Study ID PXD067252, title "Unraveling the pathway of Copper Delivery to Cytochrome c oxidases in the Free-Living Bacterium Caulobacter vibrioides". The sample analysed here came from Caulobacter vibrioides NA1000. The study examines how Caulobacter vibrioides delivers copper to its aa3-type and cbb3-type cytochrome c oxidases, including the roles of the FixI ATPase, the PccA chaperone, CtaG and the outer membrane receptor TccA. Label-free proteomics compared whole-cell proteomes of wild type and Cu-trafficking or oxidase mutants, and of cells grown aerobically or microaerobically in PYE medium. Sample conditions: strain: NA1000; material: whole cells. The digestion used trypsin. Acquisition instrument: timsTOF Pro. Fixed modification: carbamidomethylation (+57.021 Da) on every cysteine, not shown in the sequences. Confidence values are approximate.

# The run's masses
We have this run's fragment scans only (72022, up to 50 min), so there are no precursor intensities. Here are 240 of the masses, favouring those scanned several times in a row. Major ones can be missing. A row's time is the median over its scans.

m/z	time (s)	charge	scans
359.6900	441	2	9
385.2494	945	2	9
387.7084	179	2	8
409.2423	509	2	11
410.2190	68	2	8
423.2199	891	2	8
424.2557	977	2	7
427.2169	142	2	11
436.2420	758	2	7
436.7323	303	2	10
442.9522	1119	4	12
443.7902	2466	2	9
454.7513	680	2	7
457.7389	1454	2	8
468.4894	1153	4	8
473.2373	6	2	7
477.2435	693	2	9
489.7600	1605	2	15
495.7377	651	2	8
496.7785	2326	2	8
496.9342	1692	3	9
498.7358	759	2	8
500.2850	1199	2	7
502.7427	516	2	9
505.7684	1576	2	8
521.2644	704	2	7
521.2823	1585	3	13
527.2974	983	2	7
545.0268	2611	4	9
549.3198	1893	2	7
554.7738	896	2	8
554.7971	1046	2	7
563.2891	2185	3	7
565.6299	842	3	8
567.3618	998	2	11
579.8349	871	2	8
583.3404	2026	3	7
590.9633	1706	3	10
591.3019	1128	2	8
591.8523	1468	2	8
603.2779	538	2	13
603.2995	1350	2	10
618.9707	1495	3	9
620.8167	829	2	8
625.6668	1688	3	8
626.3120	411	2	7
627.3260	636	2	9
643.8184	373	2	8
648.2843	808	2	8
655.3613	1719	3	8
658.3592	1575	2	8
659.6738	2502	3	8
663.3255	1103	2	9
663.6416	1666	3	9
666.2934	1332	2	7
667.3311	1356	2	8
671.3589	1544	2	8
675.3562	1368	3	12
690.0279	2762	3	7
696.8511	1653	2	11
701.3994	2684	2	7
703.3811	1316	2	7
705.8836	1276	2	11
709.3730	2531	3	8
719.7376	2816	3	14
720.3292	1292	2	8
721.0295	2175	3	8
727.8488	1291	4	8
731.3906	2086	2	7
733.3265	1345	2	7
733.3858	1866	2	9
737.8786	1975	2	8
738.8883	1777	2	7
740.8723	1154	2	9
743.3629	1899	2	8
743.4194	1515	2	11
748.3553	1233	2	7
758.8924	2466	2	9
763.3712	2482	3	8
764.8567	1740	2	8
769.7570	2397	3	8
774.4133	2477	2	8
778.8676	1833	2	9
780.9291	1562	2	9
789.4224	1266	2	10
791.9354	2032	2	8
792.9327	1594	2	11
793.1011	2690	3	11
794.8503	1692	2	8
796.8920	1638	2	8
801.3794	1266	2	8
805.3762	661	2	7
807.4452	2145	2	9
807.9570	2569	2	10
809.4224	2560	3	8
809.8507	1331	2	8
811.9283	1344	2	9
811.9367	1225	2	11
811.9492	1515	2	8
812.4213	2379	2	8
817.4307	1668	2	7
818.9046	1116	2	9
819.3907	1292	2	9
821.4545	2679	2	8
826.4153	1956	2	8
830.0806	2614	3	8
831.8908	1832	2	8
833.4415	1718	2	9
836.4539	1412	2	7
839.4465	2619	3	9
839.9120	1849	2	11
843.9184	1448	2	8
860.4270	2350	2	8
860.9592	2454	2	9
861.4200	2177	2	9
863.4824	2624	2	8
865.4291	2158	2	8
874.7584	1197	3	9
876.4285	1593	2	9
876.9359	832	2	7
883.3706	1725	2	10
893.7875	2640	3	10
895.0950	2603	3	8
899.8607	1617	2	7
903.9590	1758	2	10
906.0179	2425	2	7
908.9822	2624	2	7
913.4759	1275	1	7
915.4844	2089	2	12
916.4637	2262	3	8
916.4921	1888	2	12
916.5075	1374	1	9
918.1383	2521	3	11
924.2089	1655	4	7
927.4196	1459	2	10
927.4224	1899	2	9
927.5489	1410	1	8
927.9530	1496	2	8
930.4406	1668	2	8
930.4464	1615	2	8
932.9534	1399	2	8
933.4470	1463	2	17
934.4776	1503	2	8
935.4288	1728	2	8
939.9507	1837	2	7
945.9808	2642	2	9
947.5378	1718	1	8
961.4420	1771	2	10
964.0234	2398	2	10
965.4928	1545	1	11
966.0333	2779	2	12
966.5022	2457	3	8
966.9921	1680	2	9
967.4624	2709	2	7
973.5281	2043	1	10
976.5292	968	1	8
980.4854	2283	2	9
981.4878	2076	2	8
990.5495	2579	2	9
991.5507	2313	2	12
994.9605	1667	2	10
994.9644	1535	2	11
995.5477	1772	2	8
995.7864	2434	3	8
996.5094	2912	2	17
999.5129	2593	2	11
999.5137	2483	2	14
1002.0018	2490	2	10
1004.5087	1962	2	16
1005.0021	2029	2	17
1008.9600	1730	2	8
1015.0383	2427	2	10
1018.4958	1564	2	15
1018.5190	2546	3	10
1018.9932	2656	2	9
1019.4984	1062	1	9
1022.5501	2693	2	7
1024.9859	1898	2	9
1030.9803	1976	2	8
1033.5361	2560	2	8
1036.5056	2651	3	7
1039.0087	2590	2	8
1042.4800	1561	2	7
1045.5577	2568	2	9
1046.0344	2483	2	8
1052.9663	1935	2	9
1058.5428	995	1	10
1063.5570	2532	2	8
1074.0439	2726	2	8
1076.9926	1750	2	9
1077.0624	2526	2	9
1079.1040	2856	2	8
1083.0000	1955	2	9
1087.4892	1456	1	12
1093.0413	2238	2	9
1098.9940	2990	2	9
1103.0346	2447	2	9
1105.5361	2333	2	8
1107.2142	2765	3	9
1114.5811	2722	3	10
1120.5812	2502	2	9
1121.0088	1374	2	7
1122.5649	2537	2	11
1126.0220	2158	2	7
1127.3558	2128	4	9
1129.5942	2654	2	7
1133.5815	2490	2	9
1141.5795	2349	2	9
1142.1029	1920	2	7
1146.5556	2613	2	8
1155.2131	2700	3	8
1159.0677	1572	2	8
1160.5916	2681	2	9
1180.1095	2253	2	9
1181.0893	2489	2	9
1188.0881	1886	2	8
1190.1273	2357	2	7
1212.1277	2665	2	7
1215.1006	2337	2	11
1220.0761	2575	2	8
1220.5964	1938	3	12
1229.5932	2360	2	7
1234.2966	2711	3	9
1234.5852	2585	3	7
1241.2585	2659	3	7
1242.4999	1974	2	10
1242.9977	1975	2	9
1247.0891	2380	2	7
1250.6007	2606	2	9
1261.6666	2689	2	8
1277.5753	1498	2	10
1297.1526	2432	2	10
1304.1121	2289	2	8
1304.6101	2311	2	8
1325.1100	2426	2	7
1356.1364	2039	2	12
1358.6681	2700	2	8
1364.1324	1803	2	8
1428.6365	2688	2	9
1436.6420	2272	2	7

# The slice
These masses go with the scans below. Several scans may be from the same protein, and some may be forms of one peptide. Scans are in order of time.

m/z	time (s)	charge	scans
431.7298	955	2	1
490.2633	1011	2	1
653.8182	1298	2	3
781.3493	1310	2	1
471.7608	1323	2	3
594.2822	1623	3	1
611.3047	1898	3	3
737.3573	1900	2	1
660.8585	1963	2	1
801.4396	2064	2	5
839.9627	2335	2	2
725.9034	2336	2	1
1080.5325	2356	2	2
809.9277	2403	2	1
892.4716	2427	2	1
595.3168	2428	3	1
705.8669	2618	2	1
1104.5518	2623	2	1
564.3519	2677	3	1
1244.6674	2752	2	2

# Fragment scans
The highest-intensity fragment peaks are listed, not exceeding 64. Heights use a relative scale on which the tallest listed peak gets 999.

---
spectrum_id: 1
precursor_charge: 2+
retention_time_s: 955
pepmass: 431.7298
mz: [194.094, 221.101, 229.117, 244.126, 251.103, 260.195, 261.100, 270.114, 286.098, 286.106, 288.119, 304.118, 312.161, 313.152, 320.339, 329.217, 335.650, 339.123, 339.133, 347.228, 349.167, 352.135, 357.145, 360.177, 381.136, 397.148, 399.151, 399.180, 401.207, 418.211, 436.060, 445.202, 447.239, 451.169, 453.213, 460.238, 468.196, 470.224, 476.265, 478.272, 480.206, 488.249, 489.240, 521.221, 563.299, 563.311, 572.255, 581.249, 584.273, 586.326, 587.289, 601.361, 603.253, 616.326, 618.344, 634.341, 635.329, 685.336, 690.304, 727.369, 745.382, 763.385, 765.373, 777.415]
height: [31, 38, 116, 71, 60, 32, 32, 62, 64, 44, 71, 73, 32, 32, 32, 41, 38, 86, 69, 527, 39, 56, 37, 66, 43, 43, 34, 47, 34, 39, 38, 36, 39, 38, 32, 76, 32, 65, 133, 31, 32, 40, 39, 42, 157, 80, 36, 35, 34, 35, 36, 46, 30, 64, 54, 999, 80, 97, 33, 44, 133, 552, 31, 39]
Interpreted peaks: b2 at 229.117, y2 at 260.195, internal EAS at 288.119, y3-H2O at 329.217, y3 at 347.228, y4 at 476.265, y5 at 563.299, b6 at 603.253, y6-H2O at 616.326, y6 at 634.341, y7-H2O at 745.382, y7 at 763.385
Best hit: VEASESLK
Assignment confidence: 0.99
Other contenders: nothing close
From: Beta-barrel assembly machine (BAM) protein BamB (bamB, A0A0H3C8T6)

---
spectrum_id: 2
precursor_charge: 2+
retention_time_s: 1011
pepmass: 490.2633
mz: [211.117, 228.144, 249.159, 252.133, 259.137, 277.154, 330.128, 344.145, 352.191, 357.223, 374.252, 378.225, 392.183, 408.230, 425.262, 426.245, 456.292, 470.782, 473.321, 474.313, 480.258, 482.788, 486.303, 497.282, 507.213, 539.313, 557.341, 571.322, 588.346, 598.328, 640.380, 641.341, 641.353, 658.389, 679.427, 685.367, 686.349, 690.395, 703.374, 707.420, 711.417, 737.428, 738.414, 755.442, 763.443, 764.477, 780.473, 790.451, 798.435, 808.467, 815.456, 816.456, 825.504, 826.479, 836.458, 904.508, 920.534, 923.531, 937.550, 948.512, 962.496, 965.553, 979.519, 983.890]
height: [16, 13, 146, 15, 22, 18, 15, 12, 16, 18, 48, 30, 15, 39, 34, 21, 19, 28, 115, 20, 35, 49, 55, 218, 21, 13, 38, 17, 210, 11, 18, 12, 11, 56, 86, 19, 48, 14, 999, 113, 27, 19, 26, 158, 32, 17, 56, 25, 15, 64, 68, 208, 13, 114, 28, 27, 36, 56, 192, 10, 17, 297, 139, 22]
Interpreted peaks: a2 at 249.159, b2 at 277.154, internal DDV at 330.128, internal IDD at 344.145, y6^2 at 352.191, y3-NH3 at 357.223, y3 at 374.252, b3 at 392.183, y4-NH3 at 456.292, y4 at 473.321, b4 at 507.213, y5-NH3 at 571.322, y5 at 588.346, y6-H2O at 685.367, y6-NH3 at 686.349, y6 at 703.374, y7 at 816.456, p at 979.519
Best hit: YIDDVAKR
Assignment confidence: 0.99
Other contenders: nothing close
From: Phosphomannomutase/phosphoglucomutase (CCNA_02347, A0A0H3CAF5)

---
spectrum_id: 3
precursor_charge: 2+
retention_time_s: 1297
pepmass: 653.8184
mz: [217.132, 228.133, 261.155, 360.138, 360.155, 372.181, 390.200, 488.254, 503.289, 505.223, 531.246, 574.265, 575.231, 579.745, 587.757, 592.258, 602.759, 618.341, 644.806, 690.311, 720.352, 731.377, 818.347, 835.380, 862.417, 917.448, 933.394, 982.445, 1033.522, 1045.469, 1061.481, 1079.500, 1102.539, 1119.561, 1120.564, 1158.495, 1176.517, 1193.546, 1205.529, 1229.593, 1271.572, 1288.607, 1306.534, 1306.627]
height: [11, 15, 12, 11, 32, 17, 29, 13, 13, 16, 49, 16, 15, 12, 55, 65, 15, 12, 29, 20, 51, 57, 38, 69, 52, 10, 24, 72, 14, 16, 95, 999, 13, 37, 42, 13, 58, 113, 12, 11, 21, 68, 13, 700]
Interpreted peaks: b2 at 228.133, y2 at 261.155, internal PFD at 360.155, y3-H2O at 372.181, y3 at 390.200, internal PFDK at 488.254, y4 at 505.223, y9-H2O^2 at 531.246, y5-NH3 at 575.231, y5 at 592.258, p-H2O^2 at 644.806, internal PFDKSD at 690.311, y6 at 720.352, y7-NH3 at 818.347, y7 at 835.380, b8 at 917.448, y8 at 982.445, y9-H2O at 1061.481, y9 at 1079.500, y10-NH3 at 1176.517, y10 at 1193.546, p at 1306.627
Best hit: LNPFDKSDENK
Assignment confidence: 0.99
Other contenders: nothing close
From: Beta-barrel assembly machine (BAM) protein BamB (bamB, A0A0H3C8T6)

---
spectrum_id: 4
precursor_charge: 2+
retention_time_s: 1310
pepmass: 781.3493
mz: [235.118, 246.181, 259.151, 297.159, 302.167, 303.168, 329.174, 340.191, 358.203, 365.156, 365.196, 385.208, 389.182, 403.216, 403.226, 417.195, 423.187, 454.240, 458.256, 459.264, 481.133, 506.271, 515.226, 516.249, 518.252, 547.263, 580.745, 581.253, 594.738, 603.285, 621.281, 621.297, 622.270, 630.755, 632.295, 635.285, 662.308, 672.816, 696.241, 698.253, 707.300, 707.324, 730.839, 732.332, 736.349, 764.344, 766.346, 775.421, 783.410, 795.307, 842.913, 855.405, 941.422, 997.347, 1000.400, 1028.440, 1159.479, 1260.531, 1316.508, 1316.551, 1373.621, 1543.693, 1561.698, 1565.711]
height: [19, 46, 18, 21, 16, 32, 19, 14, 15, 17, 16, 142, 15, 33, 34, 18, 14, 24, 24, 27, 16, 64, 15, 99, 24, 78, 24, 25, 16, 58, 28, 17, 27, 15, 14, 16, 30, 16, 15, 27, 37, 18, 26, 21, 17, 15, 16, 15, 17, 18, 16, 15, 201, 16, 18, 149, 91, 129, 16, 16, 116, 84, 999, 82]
Interpreted peaks: y2 at 246.181, b3 at 302.167, y3-NH3 at 358.203, b4-H2O at 385.208, b4 at 403.216, b5-H2O at 516.249, y5 at 547.263, b6-H2O at 603.285, b6 at 621.297, y11-NH3^2 at 622.270, internal PHCGDE at 696.241, y6 at 707.300, y13^2 at 730.839, b8 at 855.405, y8 at 941.422, y9 at 1028.440, y10 at 1159.479, y11 at 1260.531, b12 at 1316.508, y12 at 1373.621, p at 1561.698
Best hit: TSLTMSPHCGDEVK
Assignment confidence: 0.99
Other contenders: nothing close
From: Phosphomannomutase/phosphoglucomutase (CCNA_02347, A0A0H3CAF5)

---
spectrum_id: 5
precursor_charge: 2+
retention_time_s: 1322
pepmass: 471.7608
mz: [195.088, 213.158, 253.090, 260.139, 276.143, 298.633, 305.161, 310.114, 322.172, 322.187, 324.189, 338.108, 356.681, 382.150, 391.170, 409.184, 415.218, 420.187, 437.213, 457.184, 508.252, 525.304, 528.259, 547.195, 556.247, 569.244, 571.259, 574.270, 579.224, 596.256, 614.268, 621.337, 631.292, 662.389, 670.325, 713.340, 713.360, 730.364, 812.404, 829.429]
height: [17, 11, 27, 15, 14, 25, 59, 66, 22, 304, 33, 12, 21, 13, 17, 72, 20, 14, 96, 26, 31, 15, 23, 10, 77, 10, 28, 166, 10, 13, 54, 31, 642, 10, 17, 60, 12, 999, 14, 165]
Interpreted peaks: internal GH at 195.088, b2 at 213.158, internal HD at 253.090, y2-NH3 at 305.161, internal GHD at 310.114, y2 at 322.187, y6-H2O^2 at 356.681, internal VGHD at 409.184, y7^2 at 415.218, y3-NH3 at 420.187, y3 at 437.213, internal GHDF at 457.184, y4 at 574.270, y5-NH3 at 614.268, b6 at 621.337, y5 at 631.292, y6-NH3 at 713.340, y6 at 730.364, y7-NH3 at 812.404, y7 at 829.429
Best hit: IVVGHDFR
Assignment confidence: 0.99
Other contenders: nothing close
From: Phosphomannomutase/phosphoglucomutase (CCNA_02347, A0A0H3CAF5)

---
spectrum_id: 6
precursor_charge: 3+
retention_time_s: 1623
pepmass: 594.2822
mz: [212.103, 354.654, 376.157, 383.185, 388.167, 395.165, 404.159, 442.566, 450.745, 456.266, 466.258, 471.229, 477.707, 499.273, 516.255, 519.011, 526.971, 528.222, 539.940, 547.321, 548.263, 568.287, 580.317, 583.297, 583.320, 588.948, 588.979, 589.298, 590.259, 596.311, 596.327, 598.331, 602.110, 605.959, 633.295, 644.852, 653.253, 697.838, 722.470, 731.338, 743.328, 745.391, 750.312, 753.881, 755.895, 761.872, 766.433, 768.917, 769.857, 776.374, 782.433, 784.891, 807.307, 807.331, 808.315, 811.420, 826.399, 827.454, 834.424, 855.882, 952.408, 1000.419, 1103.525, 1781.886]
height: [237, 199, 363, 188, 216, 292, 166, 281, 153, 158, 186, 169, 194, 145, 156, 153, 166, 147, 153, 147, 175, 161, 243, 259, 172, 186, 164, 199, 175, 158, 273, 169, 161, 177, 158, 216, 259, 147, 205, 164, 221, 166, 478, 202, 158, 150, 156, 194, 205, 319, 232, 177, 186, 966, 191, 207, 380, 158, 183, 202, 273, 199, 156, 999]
Interpreted peaks: b4 at 388.167, y7-H2O^2 at 395.165, y8^2 at 477.707, b5 at 516.255, y9^2 at 528.222, y11^2 at 633.295, y5 at 653.253, y6 at 750.312, y7 at 807.331, b8 at 827.454
Best hit: MGAQKPLTFGPDEM(+15.99)SR
Assignment confidence: 0.90
Other contenders: nothing close
From: Phosphomannomutase/phosphoglucomutase (CCNA_02347, A0A0H3CAF5)

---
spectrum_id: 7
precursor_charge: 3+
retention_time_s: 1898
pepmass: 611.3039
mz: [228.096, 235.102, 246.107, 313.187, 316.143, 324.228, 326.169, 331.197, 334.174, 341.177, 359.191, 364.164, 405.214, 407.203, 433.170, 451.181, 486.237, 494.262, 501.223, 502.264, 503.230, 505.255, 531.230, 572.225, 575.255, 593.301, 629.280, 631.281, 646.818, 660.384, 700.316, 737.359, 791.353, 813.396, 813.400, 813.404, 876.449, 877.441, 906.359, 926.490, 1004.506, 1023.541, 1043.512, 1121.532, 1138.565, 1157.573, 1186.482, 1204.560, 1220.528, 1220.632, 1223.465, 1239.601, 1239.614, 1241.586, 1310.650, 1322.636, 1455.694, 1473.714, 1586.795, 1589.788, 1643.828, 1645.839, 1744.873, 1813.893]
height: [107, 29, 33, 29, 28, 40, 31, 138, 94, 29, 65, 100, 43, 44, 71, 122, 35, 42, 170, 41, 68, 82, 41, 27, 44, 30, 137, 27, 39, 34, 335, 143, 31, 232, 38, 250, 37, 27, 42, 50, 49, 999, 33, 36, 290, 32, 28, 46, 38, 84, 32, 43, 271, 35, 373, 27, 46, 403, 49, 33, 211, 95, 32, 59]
Interpreted peaks: b3-H2O at 228.096, b3 at 246.107, internal LAQ at 313.187, internal PIL at 324.228, internal DPI at 326.169, a4 at 331.197, internal GLY at 334.174, b4-H2O at 341.177, b4 at 359.191, y3 at 364.164, internal GLYA at 405.214, y7^2 at 407.203, internal YATD at 451.181, y4 at 501.223, y5 at 629.280, y12-H2O^2 at 646.818, internal PILAQH at 660.384, y6 at 700.316, y13^2 at 737.359, b8-H2O at 791.353, y7 at 813.404, y8 at 926.490, y9 at 1023.541, y10-NH3 at 1121.532, y10 at 1138.565, y11 at 1239.614, y12 at 1310.650, y13-H2O at 1455.694, y13 at 1473.714, y14 at 1586.795, y15 at 1643.828, y16 at 1744.873
Best hit: STGLYATDPILAQHGCK
Assignment confidence: 0.99
Other contenders: nothing close
From: Phosphomannomutase/phosphoglucomutase (CCNA_02347, A0A0H3CAF5)

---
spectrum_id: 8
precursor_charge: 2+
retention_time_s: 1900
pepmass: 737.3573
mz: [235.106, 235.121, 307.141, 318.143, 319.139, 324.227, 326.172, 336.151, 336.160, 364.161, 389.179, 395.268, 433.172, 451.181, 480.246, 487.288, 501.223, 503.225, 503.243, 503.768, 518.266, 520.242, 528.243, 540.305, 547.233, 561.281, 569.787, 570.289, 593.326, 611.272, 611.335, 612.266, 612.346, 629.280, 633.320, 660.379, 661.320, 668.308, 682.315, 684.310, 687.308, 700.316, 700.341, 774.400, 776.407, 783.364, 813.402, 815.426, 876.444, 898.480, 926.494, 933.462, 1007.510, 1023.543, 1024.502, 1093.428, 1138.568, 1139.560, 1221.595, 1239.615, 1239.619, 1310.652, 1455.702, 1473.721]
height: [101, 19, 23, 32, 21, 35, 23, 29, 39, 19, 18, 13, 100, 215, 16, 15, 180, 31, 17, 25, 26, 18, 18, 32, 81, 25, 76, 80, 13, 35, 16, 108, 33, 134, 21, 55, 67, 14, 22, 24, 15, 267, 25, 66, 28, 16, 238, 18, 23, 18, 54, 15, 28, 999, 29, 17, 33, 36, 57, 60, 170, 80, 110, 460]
Relative to scan 7, this peptide measures about 358.19 Da lighter. The peaks in common include that scan's y5, y6, y7, y8, y9, y10, y11 and y12.
Interpreted peaks: b2 at 235.106, y2 at 307.141, b3-H2O at 318.143, internal PIL at 324.227, internal DPI at 326.172, b3 at 336.151, y3 at 364.161, b4-H2O at 433.172, b4 at 451.181, y4 at 501.223, y9-NH3^2 at 503.768, y10-NH3^2 at 561.281, y10^2 at 569.787, y10^2+i at 570.289, y5 at 629.280, a6 at 633.320, internal PILAQH at 660.379, b6 at 661.320, y6 at 700.316, b7 at 774.400, y7 at 813.402, y8 at 926.494, y9 at 1023.543, y10 at 1138.568, y11-H2O at 1221.595, y11 at 1239.615, y12 at 1310.652, p at 1473.721
Best hit: YATDPILAQHGCK
Assignment confidence: 0.99
Other contenders: nothing close
From: Phosphomannomutase/phosphoglucomutase (CCNA_02347, A0A0H3CAF5)

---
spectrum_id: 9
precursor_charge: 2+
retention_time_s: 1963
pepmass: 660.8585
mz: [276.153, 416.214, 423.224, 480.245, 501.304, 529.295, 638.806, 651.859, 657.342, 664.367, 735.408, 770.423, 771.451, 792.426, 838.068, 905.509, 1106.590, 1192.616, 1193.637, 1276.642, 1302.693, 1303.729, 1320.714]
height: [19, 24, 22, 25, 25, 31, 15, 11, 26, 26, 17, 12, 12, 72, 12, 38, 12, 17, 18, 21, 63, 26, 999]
Interpreted peaks: y2 at 276.153, b4 at 416.214, y3 at 423.224, y4 at 480.245, a5 at 501.304, b5 at 529.295, p-H2O^2 at 651.859, y6 at 664.367, y7 at 735.408, y8 at 792.426, y9 at 905.509, y12 at 1192.616, p at 1320.714
Best hit: KSAELGALAGFEK
Assignment confidence: 0.99
Other contenders: nothing close
From: Phosphomannomutase/phosphoglucomutase (CCNA_02347, A0A0H3CAF5)

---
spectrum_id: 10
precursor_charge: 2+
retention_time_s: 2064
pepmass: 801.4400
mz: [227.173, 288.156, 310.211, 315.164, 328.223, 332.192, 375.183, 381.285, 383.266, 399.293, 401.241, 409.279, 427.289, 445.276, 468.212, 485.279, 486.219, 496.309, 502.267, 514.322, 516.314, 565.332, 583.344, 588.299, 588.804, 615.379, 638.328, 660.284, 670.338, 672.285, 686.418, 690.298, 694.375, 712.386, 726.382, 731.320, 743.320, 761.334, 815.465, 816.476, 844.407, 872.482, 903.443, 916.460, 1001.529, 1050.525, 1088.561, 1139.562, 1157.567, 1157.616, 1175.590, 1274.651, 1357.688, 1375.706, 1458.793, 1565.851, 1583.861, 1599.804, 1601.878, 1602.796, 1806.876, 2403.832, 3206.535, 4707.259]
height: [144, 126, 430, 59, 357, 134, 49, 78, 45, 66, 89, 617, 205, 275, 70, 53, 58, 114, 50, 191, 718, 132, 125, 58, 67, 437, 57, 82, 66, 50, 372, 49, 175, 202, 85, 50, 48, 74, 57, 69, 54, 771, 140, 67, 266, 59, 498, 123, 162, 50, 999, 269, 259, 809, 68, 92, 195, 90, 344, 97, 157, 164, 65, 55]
Interpreted peaks: b2 at 227.173, internal TVS at 288.156, b3-H2O at 310.211, y3-NH3 at 315.164, b3 at 328.223, y3 at 332.192, a4 at 399.293, internal ITVS at 401.241, b4-H2O at 409.279, b4 at 427.289, y4 at 445.276, b5-H2O at 496.309, b5 at 514.322, y5 at 516.314, b6-H2O at 583.344, y12^2 at 588.299, y12^2+i at 588.804, y6 at 615.379, y7 at 686.418, b7-H2O at 712.386, y8 at 815.465, y9 at 872.482, b9 at 916.460, y10 at 1001.529, y11 at 1088.561, y12-H2O at 1157.567, y12 at 1175.590, y13 at 1274.651, y14-H2O at 1357.688, y14 at 1375.706, p at 1601.878
Best hit: LITVSSEGEAVALNAK
Assignment confidence: 0.99
Other contenders: nothing close
From: Beta-barrel assembly machine (BAM) protein BamB (bamB, A0A0H3C8T6)

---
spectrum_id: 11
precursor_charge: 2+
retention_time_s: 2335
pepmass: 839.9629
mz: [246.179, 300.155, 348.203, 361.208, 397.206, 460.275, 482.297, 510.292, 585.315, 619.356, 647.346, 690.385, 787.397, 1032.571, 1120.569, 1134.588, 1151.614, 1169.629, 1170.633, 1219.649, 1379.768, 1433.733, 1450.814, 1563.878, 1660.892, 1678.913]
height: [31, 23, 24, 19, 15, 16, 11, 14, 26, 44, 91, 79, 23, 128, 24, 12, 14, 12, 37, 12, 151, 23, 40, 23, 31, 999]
Interpreted peaks: y2 at 246.179, b3 at 300.155, internal PLH at 348.203, y3 at 361.208, b4 at 397.206, y4 at 460.275, a5 at 482.297, b5 at 510.292, y11^2 at 585.315, a6 at 619.356, b6 at 647.346, y13^2 at 690.385, y10 at 1032.571, b11 at 1120.569, y11-H2O at 1151.614, y11 at 1169.629, b12 at 1219.649, y13 at 1379.768, b14 at 1433.733, y14 at 1450.814, y15 at 1563.878, p at 1678.913
Best hit: DLAPLHPGATFVVDVK
Assignment confidence: 0.99
Other contenders: nothing close
From: Phosphomannomutase/phosphoglucomutase (CCNA_02347, A0A0H3CAF5)

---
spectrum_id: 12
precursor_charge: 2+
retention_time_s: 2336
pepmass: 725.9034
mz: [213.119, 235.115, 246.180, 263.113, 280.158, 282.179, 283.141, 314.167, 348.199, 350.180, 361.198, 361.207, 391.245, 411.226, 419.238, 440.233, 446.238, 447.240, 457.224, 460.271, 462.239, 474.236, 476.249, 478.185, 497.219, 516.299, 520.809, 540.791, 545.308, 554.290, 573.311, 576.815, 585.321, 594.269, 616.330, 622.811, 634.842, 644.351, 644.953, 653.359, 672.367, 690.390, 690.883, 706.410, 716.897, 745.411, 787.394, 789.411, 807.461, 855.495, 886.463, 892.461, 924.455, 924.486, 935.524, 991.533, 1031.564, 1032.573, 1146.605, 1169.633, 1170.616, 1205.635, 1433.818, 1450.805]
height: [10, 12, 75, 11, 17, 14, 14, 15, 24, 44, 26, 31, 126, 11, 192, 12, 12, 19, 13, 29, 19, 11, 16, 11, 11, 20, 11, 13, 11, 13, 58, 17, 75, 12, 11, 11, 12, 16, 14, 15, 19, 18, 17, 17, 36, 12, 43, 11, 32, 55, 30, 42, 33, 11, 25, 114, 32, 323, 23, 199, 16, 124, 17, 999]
Relative to scan 11, this peptide measures about 228.12 Da lighter. The peaks in common include that scan's y2, y3, y4, y10, y11, y11^2 and y13^2. Shifted by that mass: that scan's b5 to 282.179 (b3 here), b6 to 419.238 (b4 here), b11 to 892.461 (b9 here), b12 to 991.533 (b10 here), b14 to 1205.635 (b12 here).
Interpreted peaks: y2 at 246.180, b3 at 282.179, y3 at 361.207, a4 at 391.245, b4 at 419.238, y4 at 460.271, internal PGATF at 474.236, b5 at 516.299, b6 at 573.311, y11-NH3^2 at 576.815, y11^2 at 585.321, b7 at 644.351, y13^2 at 690.390, y6 at 706.410, p-H2O^2 at 716.897, b8 at 745.411, y7 at 807.461, b9 at 892.461, y9 at 935.524, b10 at 991.533, y10 at 1032.573, y11 at 1169.633, b12 at 1205.635, p at 1450.805
Best hit: APLHPGATFVVDVK
Assignment confidence: 0.99
Other contenders: nothing close
From: Phosphomannomutase/phosphoglucomutase (CCNA_02347, A0A0H3CAF5)

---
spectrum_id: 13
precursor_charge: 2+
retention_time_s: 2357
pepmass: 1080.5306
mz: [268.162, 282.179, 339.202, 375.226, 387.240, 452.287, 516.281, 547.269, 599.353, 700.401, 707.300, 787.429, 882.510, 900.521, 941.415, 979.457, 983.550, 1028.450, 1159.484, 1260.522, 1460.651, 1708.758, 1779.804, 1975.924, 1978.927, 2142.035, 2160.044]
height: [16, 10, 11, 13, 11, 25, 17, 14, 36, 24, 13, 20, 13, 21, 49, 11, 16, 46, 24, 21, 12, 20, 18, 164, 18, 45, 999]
Against scan 4, this peptide measures about 598.36 Da heavier. Recurring here: scan 4's y5, y6, y8, y9, y10 and y11. Shifted by that mass: that scan's b3 to 900.521 (b9 here).
Interpreted peaks: internal PVA at 268.162, b3 at 282.179, y3 at 375.226, b5 at 452.287, internal PVAFT at 516.281, y5 at 547.269, b6 at 599.353, b7 at 700.401, y6 at 707.300, b8 at 787.429, b9-H2O at 882.510, b9 at 900.521, y8 at 941.415, y18-H2O^2 at 979.457, b10-H2O at 983.550, y9 at 1028.450, y10 at 1159.484, y11 at 1260.522, y13 at 1460.651, y15 at 1708.758, y16 at 1779.804, y18 at 1975.924, p at 2160.044
Best hit: ALPVAFTSLTMSPHCGDEVK
Assignment confidence: 0.99
Other contenders: nothing close
From: Phosphomannomutase/phosphoglucomutase (CCNA_02347, A0A0H3CAF5)

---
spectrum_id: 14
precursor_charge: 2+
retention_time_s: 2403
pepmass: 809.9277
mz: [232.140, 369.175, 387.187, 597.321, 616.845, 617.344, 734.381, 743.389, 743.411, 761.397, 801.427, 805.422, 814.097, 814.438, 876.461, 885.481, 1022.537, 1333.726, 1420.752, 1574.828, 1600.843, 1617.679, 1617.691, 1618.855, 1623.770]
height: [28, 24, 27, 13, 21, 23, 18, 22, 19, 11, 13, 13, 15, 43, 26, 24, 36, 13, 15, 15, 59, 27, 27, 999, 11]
Interpreted peaks: y2 at 232.140, b4-H2O at 369.175, b4 at 387.187, b6 at 597.321, y12^2 at 616.845, y12^2+i at 617.344, b7 at 734.381, y7 at 743.411, y15^2 at 761.397, p-NH3^2 at 801.427, b8 at 805.422, y8 at 814.438, b9 at 876.461, y9 at 885.481, y10 at 1022.537, y13 at 1333.726, y14 at 1420.752, p at 1618.855
Best hit: PTSTPIHAAPTVVDGR
Assignment confidence: 0.99
Other contenders: nothing close
From: Beta-barrel assembly machine (BAM) protein BamB (bamB, A0A0H3C8T6)

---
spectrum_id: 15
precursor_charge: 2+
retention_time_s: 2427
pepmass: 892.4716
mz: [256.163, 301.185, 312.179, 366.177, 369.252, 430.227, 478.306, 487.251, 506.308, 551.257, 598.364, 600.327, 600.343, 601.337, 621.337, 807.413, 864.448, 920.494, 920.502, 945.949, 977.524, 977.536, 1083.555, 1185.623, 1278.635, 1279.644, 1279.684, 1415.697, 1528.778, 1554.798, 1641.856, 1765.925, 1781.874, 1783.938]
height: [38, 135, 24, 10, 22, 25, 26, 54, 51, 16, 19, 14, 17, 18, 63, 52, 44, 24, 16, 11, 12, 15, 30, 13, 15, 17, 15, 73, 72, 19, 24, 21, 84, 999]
Interpreted peaks: b3 at 256.163, y3 at 301.185, internal IHD at 366.177, b4 at 369.252, y4 at 430.227, y5 at 487.251, b5 at 506.308, y6 at 600.343, b6 at 621.337, b7 at 807.413, y8 at 864.448, b8 at 920.502, y9 at 977.524, b9 at 1083.555, y11 at 1278.635, y11+i at 1279.644, b11-H2O at 1279.684, y12 at 1415.697, y13 at 1528.778, y14 at 1641.856, p at 1783.938
Best hit: AAIIHDWLYTIGEPGK
Assignment confidence: 0.99
Other contenders: nothing close
From: DUF1353 domain-containing protein (CCNA_00218, A0A0H3C324)

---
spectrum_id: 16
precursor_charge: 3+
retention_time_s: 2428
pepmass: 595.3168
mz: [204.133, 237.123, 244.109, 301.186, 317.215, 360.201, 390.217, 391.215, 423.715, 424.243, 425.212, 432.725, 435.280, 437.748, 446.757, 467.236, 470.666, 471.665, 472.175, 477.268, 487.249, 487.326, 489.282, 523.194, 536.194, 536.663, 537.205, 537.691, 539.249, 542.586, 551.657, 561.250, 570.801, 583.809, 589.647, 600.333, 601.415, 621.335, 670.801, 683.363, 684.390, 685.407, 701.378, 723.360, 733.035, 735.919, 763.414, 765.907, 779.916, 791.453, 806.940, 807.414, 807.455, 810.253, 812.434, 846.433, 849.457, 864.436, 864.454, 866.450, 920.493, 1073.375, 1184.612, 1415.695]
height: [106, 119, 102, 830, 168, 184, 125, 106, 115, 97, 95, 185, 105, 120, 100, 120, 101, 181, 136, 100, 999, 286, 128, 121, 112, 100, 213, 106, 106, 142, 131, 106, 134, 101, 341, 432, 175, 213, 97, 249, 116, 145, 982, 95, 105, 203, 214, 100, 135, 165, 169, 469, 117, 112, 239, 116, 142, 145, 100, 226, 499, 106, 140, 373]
Same neutral mass as scan 15, in a different charge state and at about the same time. The peaks in common include scan 15's b6, b7, b8, y3, y5, y6, y8 and y12.
Interpreted peaks: y2 at 204.133, y3 at 301.186, y8-H2O^2 at 423.715, y8^2 at 432.725, y5 at 487.249, b10-H2O^2 at 583.809, p-NH3^3 at 589.647, y6 at 600.333, b6 at 621.335, y7-H2O at 683.363, y7 at 701.378, b7 at 807.414, y14-H2O^2 at 812.434, y8-H2O at 846.433, y8 at 864.454, b8 at 920.493, b10 at 1184.612, y12 at 1415.695
Best hit: AAIIHDWLYTIGEPGK
Assignment confidence: 0.99
Other contenders: nothing close
From: DUF1353 domain-containing protein (CCNA_00218, A0A0H3C324)

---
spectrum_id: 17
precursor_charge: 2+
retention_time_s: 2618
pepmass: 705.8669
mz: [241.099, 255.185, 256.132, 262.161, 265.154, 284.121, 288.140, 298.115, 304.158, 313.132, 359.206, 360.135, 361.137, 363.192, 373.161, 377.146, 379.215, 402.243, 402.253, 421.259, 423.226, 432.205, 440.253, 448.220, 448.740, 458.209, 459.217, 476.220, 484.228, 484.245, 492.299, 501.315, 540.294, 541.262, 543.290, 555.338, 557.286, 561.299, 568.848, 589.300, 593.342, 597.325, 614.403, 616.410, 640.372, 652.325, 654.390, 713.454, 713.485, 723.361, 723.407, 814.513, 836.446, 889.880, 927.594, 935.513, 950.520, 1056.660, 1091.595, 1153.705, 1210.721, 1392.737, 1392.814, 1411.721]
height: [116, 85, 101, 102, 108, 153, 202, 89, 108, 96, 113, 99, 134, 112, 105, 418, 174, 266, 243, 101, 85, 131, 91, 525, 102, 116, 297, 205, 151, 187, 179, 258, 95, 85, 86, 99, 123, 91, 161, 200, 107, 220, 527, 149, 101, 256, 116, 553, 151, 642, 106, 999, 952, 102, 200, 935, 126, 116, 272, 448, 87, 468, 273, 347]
Interpreted peaks: internal MGV at 288.140, b4 at 377.146, y3 at 379.215, a5 at 448.220, b5-H2O at 458.209, b5 at 476.220, y4 at 492.299, b6-H2O at 557.286, y5 at 652.325, y6 at 723.361, y7 at 836.446, y8 at 935.513, y10 at 1091.595
Best hit: STMGVVIACLGFR
Assignment confidence: 0.99
Other contenders: nothing close
From: ABC2-family membrane transporter (CCNA_01334, A0A0H3C7U3)

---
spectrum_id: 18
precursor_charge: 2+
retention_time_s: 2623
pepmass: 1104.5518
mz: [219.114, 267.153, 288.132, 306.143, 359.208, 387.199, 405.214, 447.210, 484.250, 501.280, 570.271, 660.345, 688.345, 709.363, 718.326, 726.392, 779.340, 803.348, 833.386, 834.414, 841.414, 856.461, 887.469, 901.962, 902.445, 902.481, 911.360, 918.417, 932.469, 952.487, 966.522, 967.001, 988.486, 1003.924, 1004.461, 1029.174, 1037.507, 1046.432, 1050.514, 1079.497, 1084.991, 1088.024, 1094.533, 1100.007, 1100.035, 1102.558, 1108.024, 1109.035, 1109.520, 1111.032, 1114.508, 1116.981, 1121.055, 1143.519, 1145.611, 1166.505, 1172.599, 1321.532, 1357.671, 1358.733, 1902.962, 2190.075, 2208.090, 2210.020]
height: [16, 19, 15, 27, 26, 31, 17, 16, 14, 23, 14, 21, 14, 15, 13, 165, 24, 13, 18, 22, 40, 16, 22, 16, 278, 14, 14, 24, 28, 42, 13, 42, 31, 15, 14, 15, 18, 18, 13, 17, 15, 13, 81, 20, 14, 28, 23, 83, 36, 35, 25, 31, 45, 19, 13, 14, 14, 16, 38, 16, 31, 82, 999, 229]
Interpreted peaks: b2 at 219.114, b3-H2O at 288.132, b3 at 306.143, b4-H2O at 387.199, b4 at 405.214, b5-H2O at 484.250, y5 at 501.280, b6 at 688.345, y7-NH3 at 709.363, y7 at 726.392, b7-H2O at 833.386, y8 at 841.414, y16^2 at 902.445, y11 at 1172.599, y13 at 1357.671, y17 at 1902.962, p at 2208.090
Best hit: FASVPWYGQAFIDPQGPTAR
Assignment confidence: 0.90
Other contenders: nothing close
From: DUF1353 domain-containing protein (CCNA_00218, A0A0H3C324)

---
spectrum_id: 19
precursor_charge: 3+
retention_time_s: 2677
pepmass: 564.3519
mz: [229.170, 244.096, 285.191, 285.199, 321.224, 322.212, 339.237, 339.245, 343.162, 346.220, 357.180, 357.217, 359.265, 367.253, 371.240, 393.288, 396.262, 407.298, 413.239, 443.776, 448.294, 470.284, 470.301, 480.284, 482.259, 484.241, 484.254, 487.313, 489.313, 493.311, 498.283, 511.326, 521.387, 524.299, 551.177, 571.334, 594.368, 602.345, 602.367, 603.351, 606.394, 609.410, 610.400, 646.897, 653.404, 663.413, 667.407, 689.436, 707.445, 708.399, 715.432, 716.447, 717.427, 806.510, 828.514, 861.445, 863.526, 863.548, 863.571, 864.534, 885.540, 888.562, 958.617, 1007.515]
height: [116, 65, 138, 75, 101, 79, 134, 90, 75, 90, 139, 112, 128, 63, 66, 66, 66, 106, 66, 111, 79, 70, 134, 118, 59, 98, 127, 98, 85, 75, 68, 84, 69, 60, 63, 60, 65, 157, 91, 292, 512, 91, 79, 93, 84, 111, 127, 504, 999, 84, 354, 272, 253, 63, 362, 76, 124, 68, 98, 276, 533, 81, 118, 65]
Interpreted peaks: b3-H2O at 321.224, b3-NH3 at 322.212, b3 at 339.237, internal DQV at 343.162, y3 at 359.265, y4-NH3 at 470.301, b5 at 493.311, y5 at 602.345, b6 at 606.394, b7-H2O at 689.436, b7 at 707.445, y6 at 715.432, b8 at 806.510, y7 at 828.514, b9 at 863.526, y8 at 885.540, b10-H2O at 958.617
Best hit: KPIPGLTVGLIDQVLK
Assignment confidence: 0.99
Other contenders: nothing close
From: ABC2-family membrane transporter (CCNA_01334, A0A0H3C7U3)

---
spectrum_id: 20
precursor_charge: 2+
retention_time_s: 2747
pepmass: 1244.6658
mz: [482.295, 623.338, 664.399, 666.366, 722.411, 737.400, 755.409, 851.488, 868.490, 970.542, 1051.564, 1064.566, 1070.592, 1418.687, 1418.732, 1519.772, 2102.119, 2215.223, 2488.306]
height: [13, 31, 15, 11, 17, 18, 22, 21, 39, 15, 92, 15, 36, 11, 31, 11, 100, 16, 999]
Interpreted peaks: internal PVTAI at 482.295, y5 at 623.338, b6-H2O at 666.366, y6 at 722.411, b7-H2O at 737.400, b7 at 755.409, b8 at 868.490, y20^2 at 1051.564, y10 at 1064.566, b10 at 1070.592, y13 at 1418.732, y14 at 1519.772, y20 at 2102.119, y21 at 2215.223, p at 2488.306
Best hit: WSLPVTAITTPWAAGDVVYVVDK
Assignment confidence: 0.90
Other contenders: nothing close
From: Beta-barrel assembly machine (BAM) protein BamB (bamB, A0A0H3C8T6)

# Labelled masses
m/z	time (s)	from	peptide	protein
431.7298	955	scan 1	VEASESLK	bamB
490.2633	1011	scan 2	YIDDVAKR	Phosphomannomutase/phosphoglucomutase (A0A0H3CAF5)
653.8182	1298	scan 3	LNPFDKSDENK	bamB
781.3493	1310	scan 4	TSLTMSPHCGDEVK	Phosphomannomutase/phosphoglucomutase (A0A0H3CAF5)
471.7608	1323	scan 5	IVVGHDFR	Phosphomannomutase/phosphoglucomutase (A0A0H3CAF5)
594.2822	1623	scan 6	MGAQKPLTFGPDEM(+15.99)SR	Phosphomannomutase/phosphoglucomutase (A0A0H3CAF5)
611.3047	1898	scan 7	STGLYATDPILAQHGCK	Phosphomannomutase/phosphoglucomutase (A0A0H3CAF5)
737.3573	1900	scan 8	YATDPILAQHGCK	Phosphomannomutase/phosphoglucomutase (A0A0H3CAF5)
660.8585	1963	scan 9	KSAELGALAGFEK	Phosphomannomutase/phosphoglucomutase (A0A0H3CAF5)
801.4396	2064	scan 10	LITVSSEGEAVALNAK	bamB
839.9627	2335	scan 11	DLAPLHPGATFVVDVK	Phosphomannomutase/phosphoglucomutase (A0A0H3CAF5)
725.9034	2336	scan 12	APLHPGATFVVDVK	Phosphomannomutase/phosphoglucomutase (A0A0H3CAF5)
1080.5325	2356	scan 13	ALPVAFTSLTMSPHCGDEVK	Phosphomannomutase/phosphoglucomutase (A0A0H3CAF5)
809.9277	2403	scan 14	PTSTPIHAAPTVVDGR	bamB
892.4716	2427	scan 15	AAIIHDWLYTIGEPGK	DUF1353 domain-containing protein (A0A0H3C324)
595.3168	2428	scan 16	AAIIHDWLYTIGEPGK	DUF1353 domain-containing protein (A0A0H3C324)
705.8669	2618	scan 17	STMGVVIACLGFR	ABC2-family membrane transporter (A0A0H3C7U3)
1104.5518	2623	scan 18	FASVPWYGQAFIDPQGPTAR	DUF1353 domain-containing protein (A0A0H3C324)
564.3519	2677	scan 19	KPIPGLTVGLIDQVLK	ABC2-family membrane transporter (A0A0H3C7U3)
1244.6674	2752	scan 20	WSLPVTAITTPWAAGDVVYVVDK	bamB

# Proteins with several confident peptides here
- Scans 1, 3, 10, 14 and 20: 5 peptides of Beta-barrel assembly machine (BAM) protein BamB (bamB, A0A0H3C8T6). These scans cover residues 32-42, 60-67, 217-232, 350-372 and 423-438 of its 476 residues.
- Scans 2, 4, 5, 6, 7, 8, 9, 11, 12 and 13: 10 peptides of Phosphomannomutase/phosphoglucomutase (CCNA_02347, A0A0H3CAF5). These scans cover residues 64-71, 132-147, 175-182, 287-319, 333-345 and 387-406 of its 498 residues.
- Scans 15, 16 and 18: 2 peptides of DUF1353 domain-containing protein (CCNA_00218, A0A0H3C324). These scans cover residues 91-126 of its 248 residues.
- Scans 17 and 19: 2 peptides of ABC2-family membrane transporter (CCNA_01334, A0A0H3C7U3). These scans cover residues 48-63 and 183-195 of its 276 residues.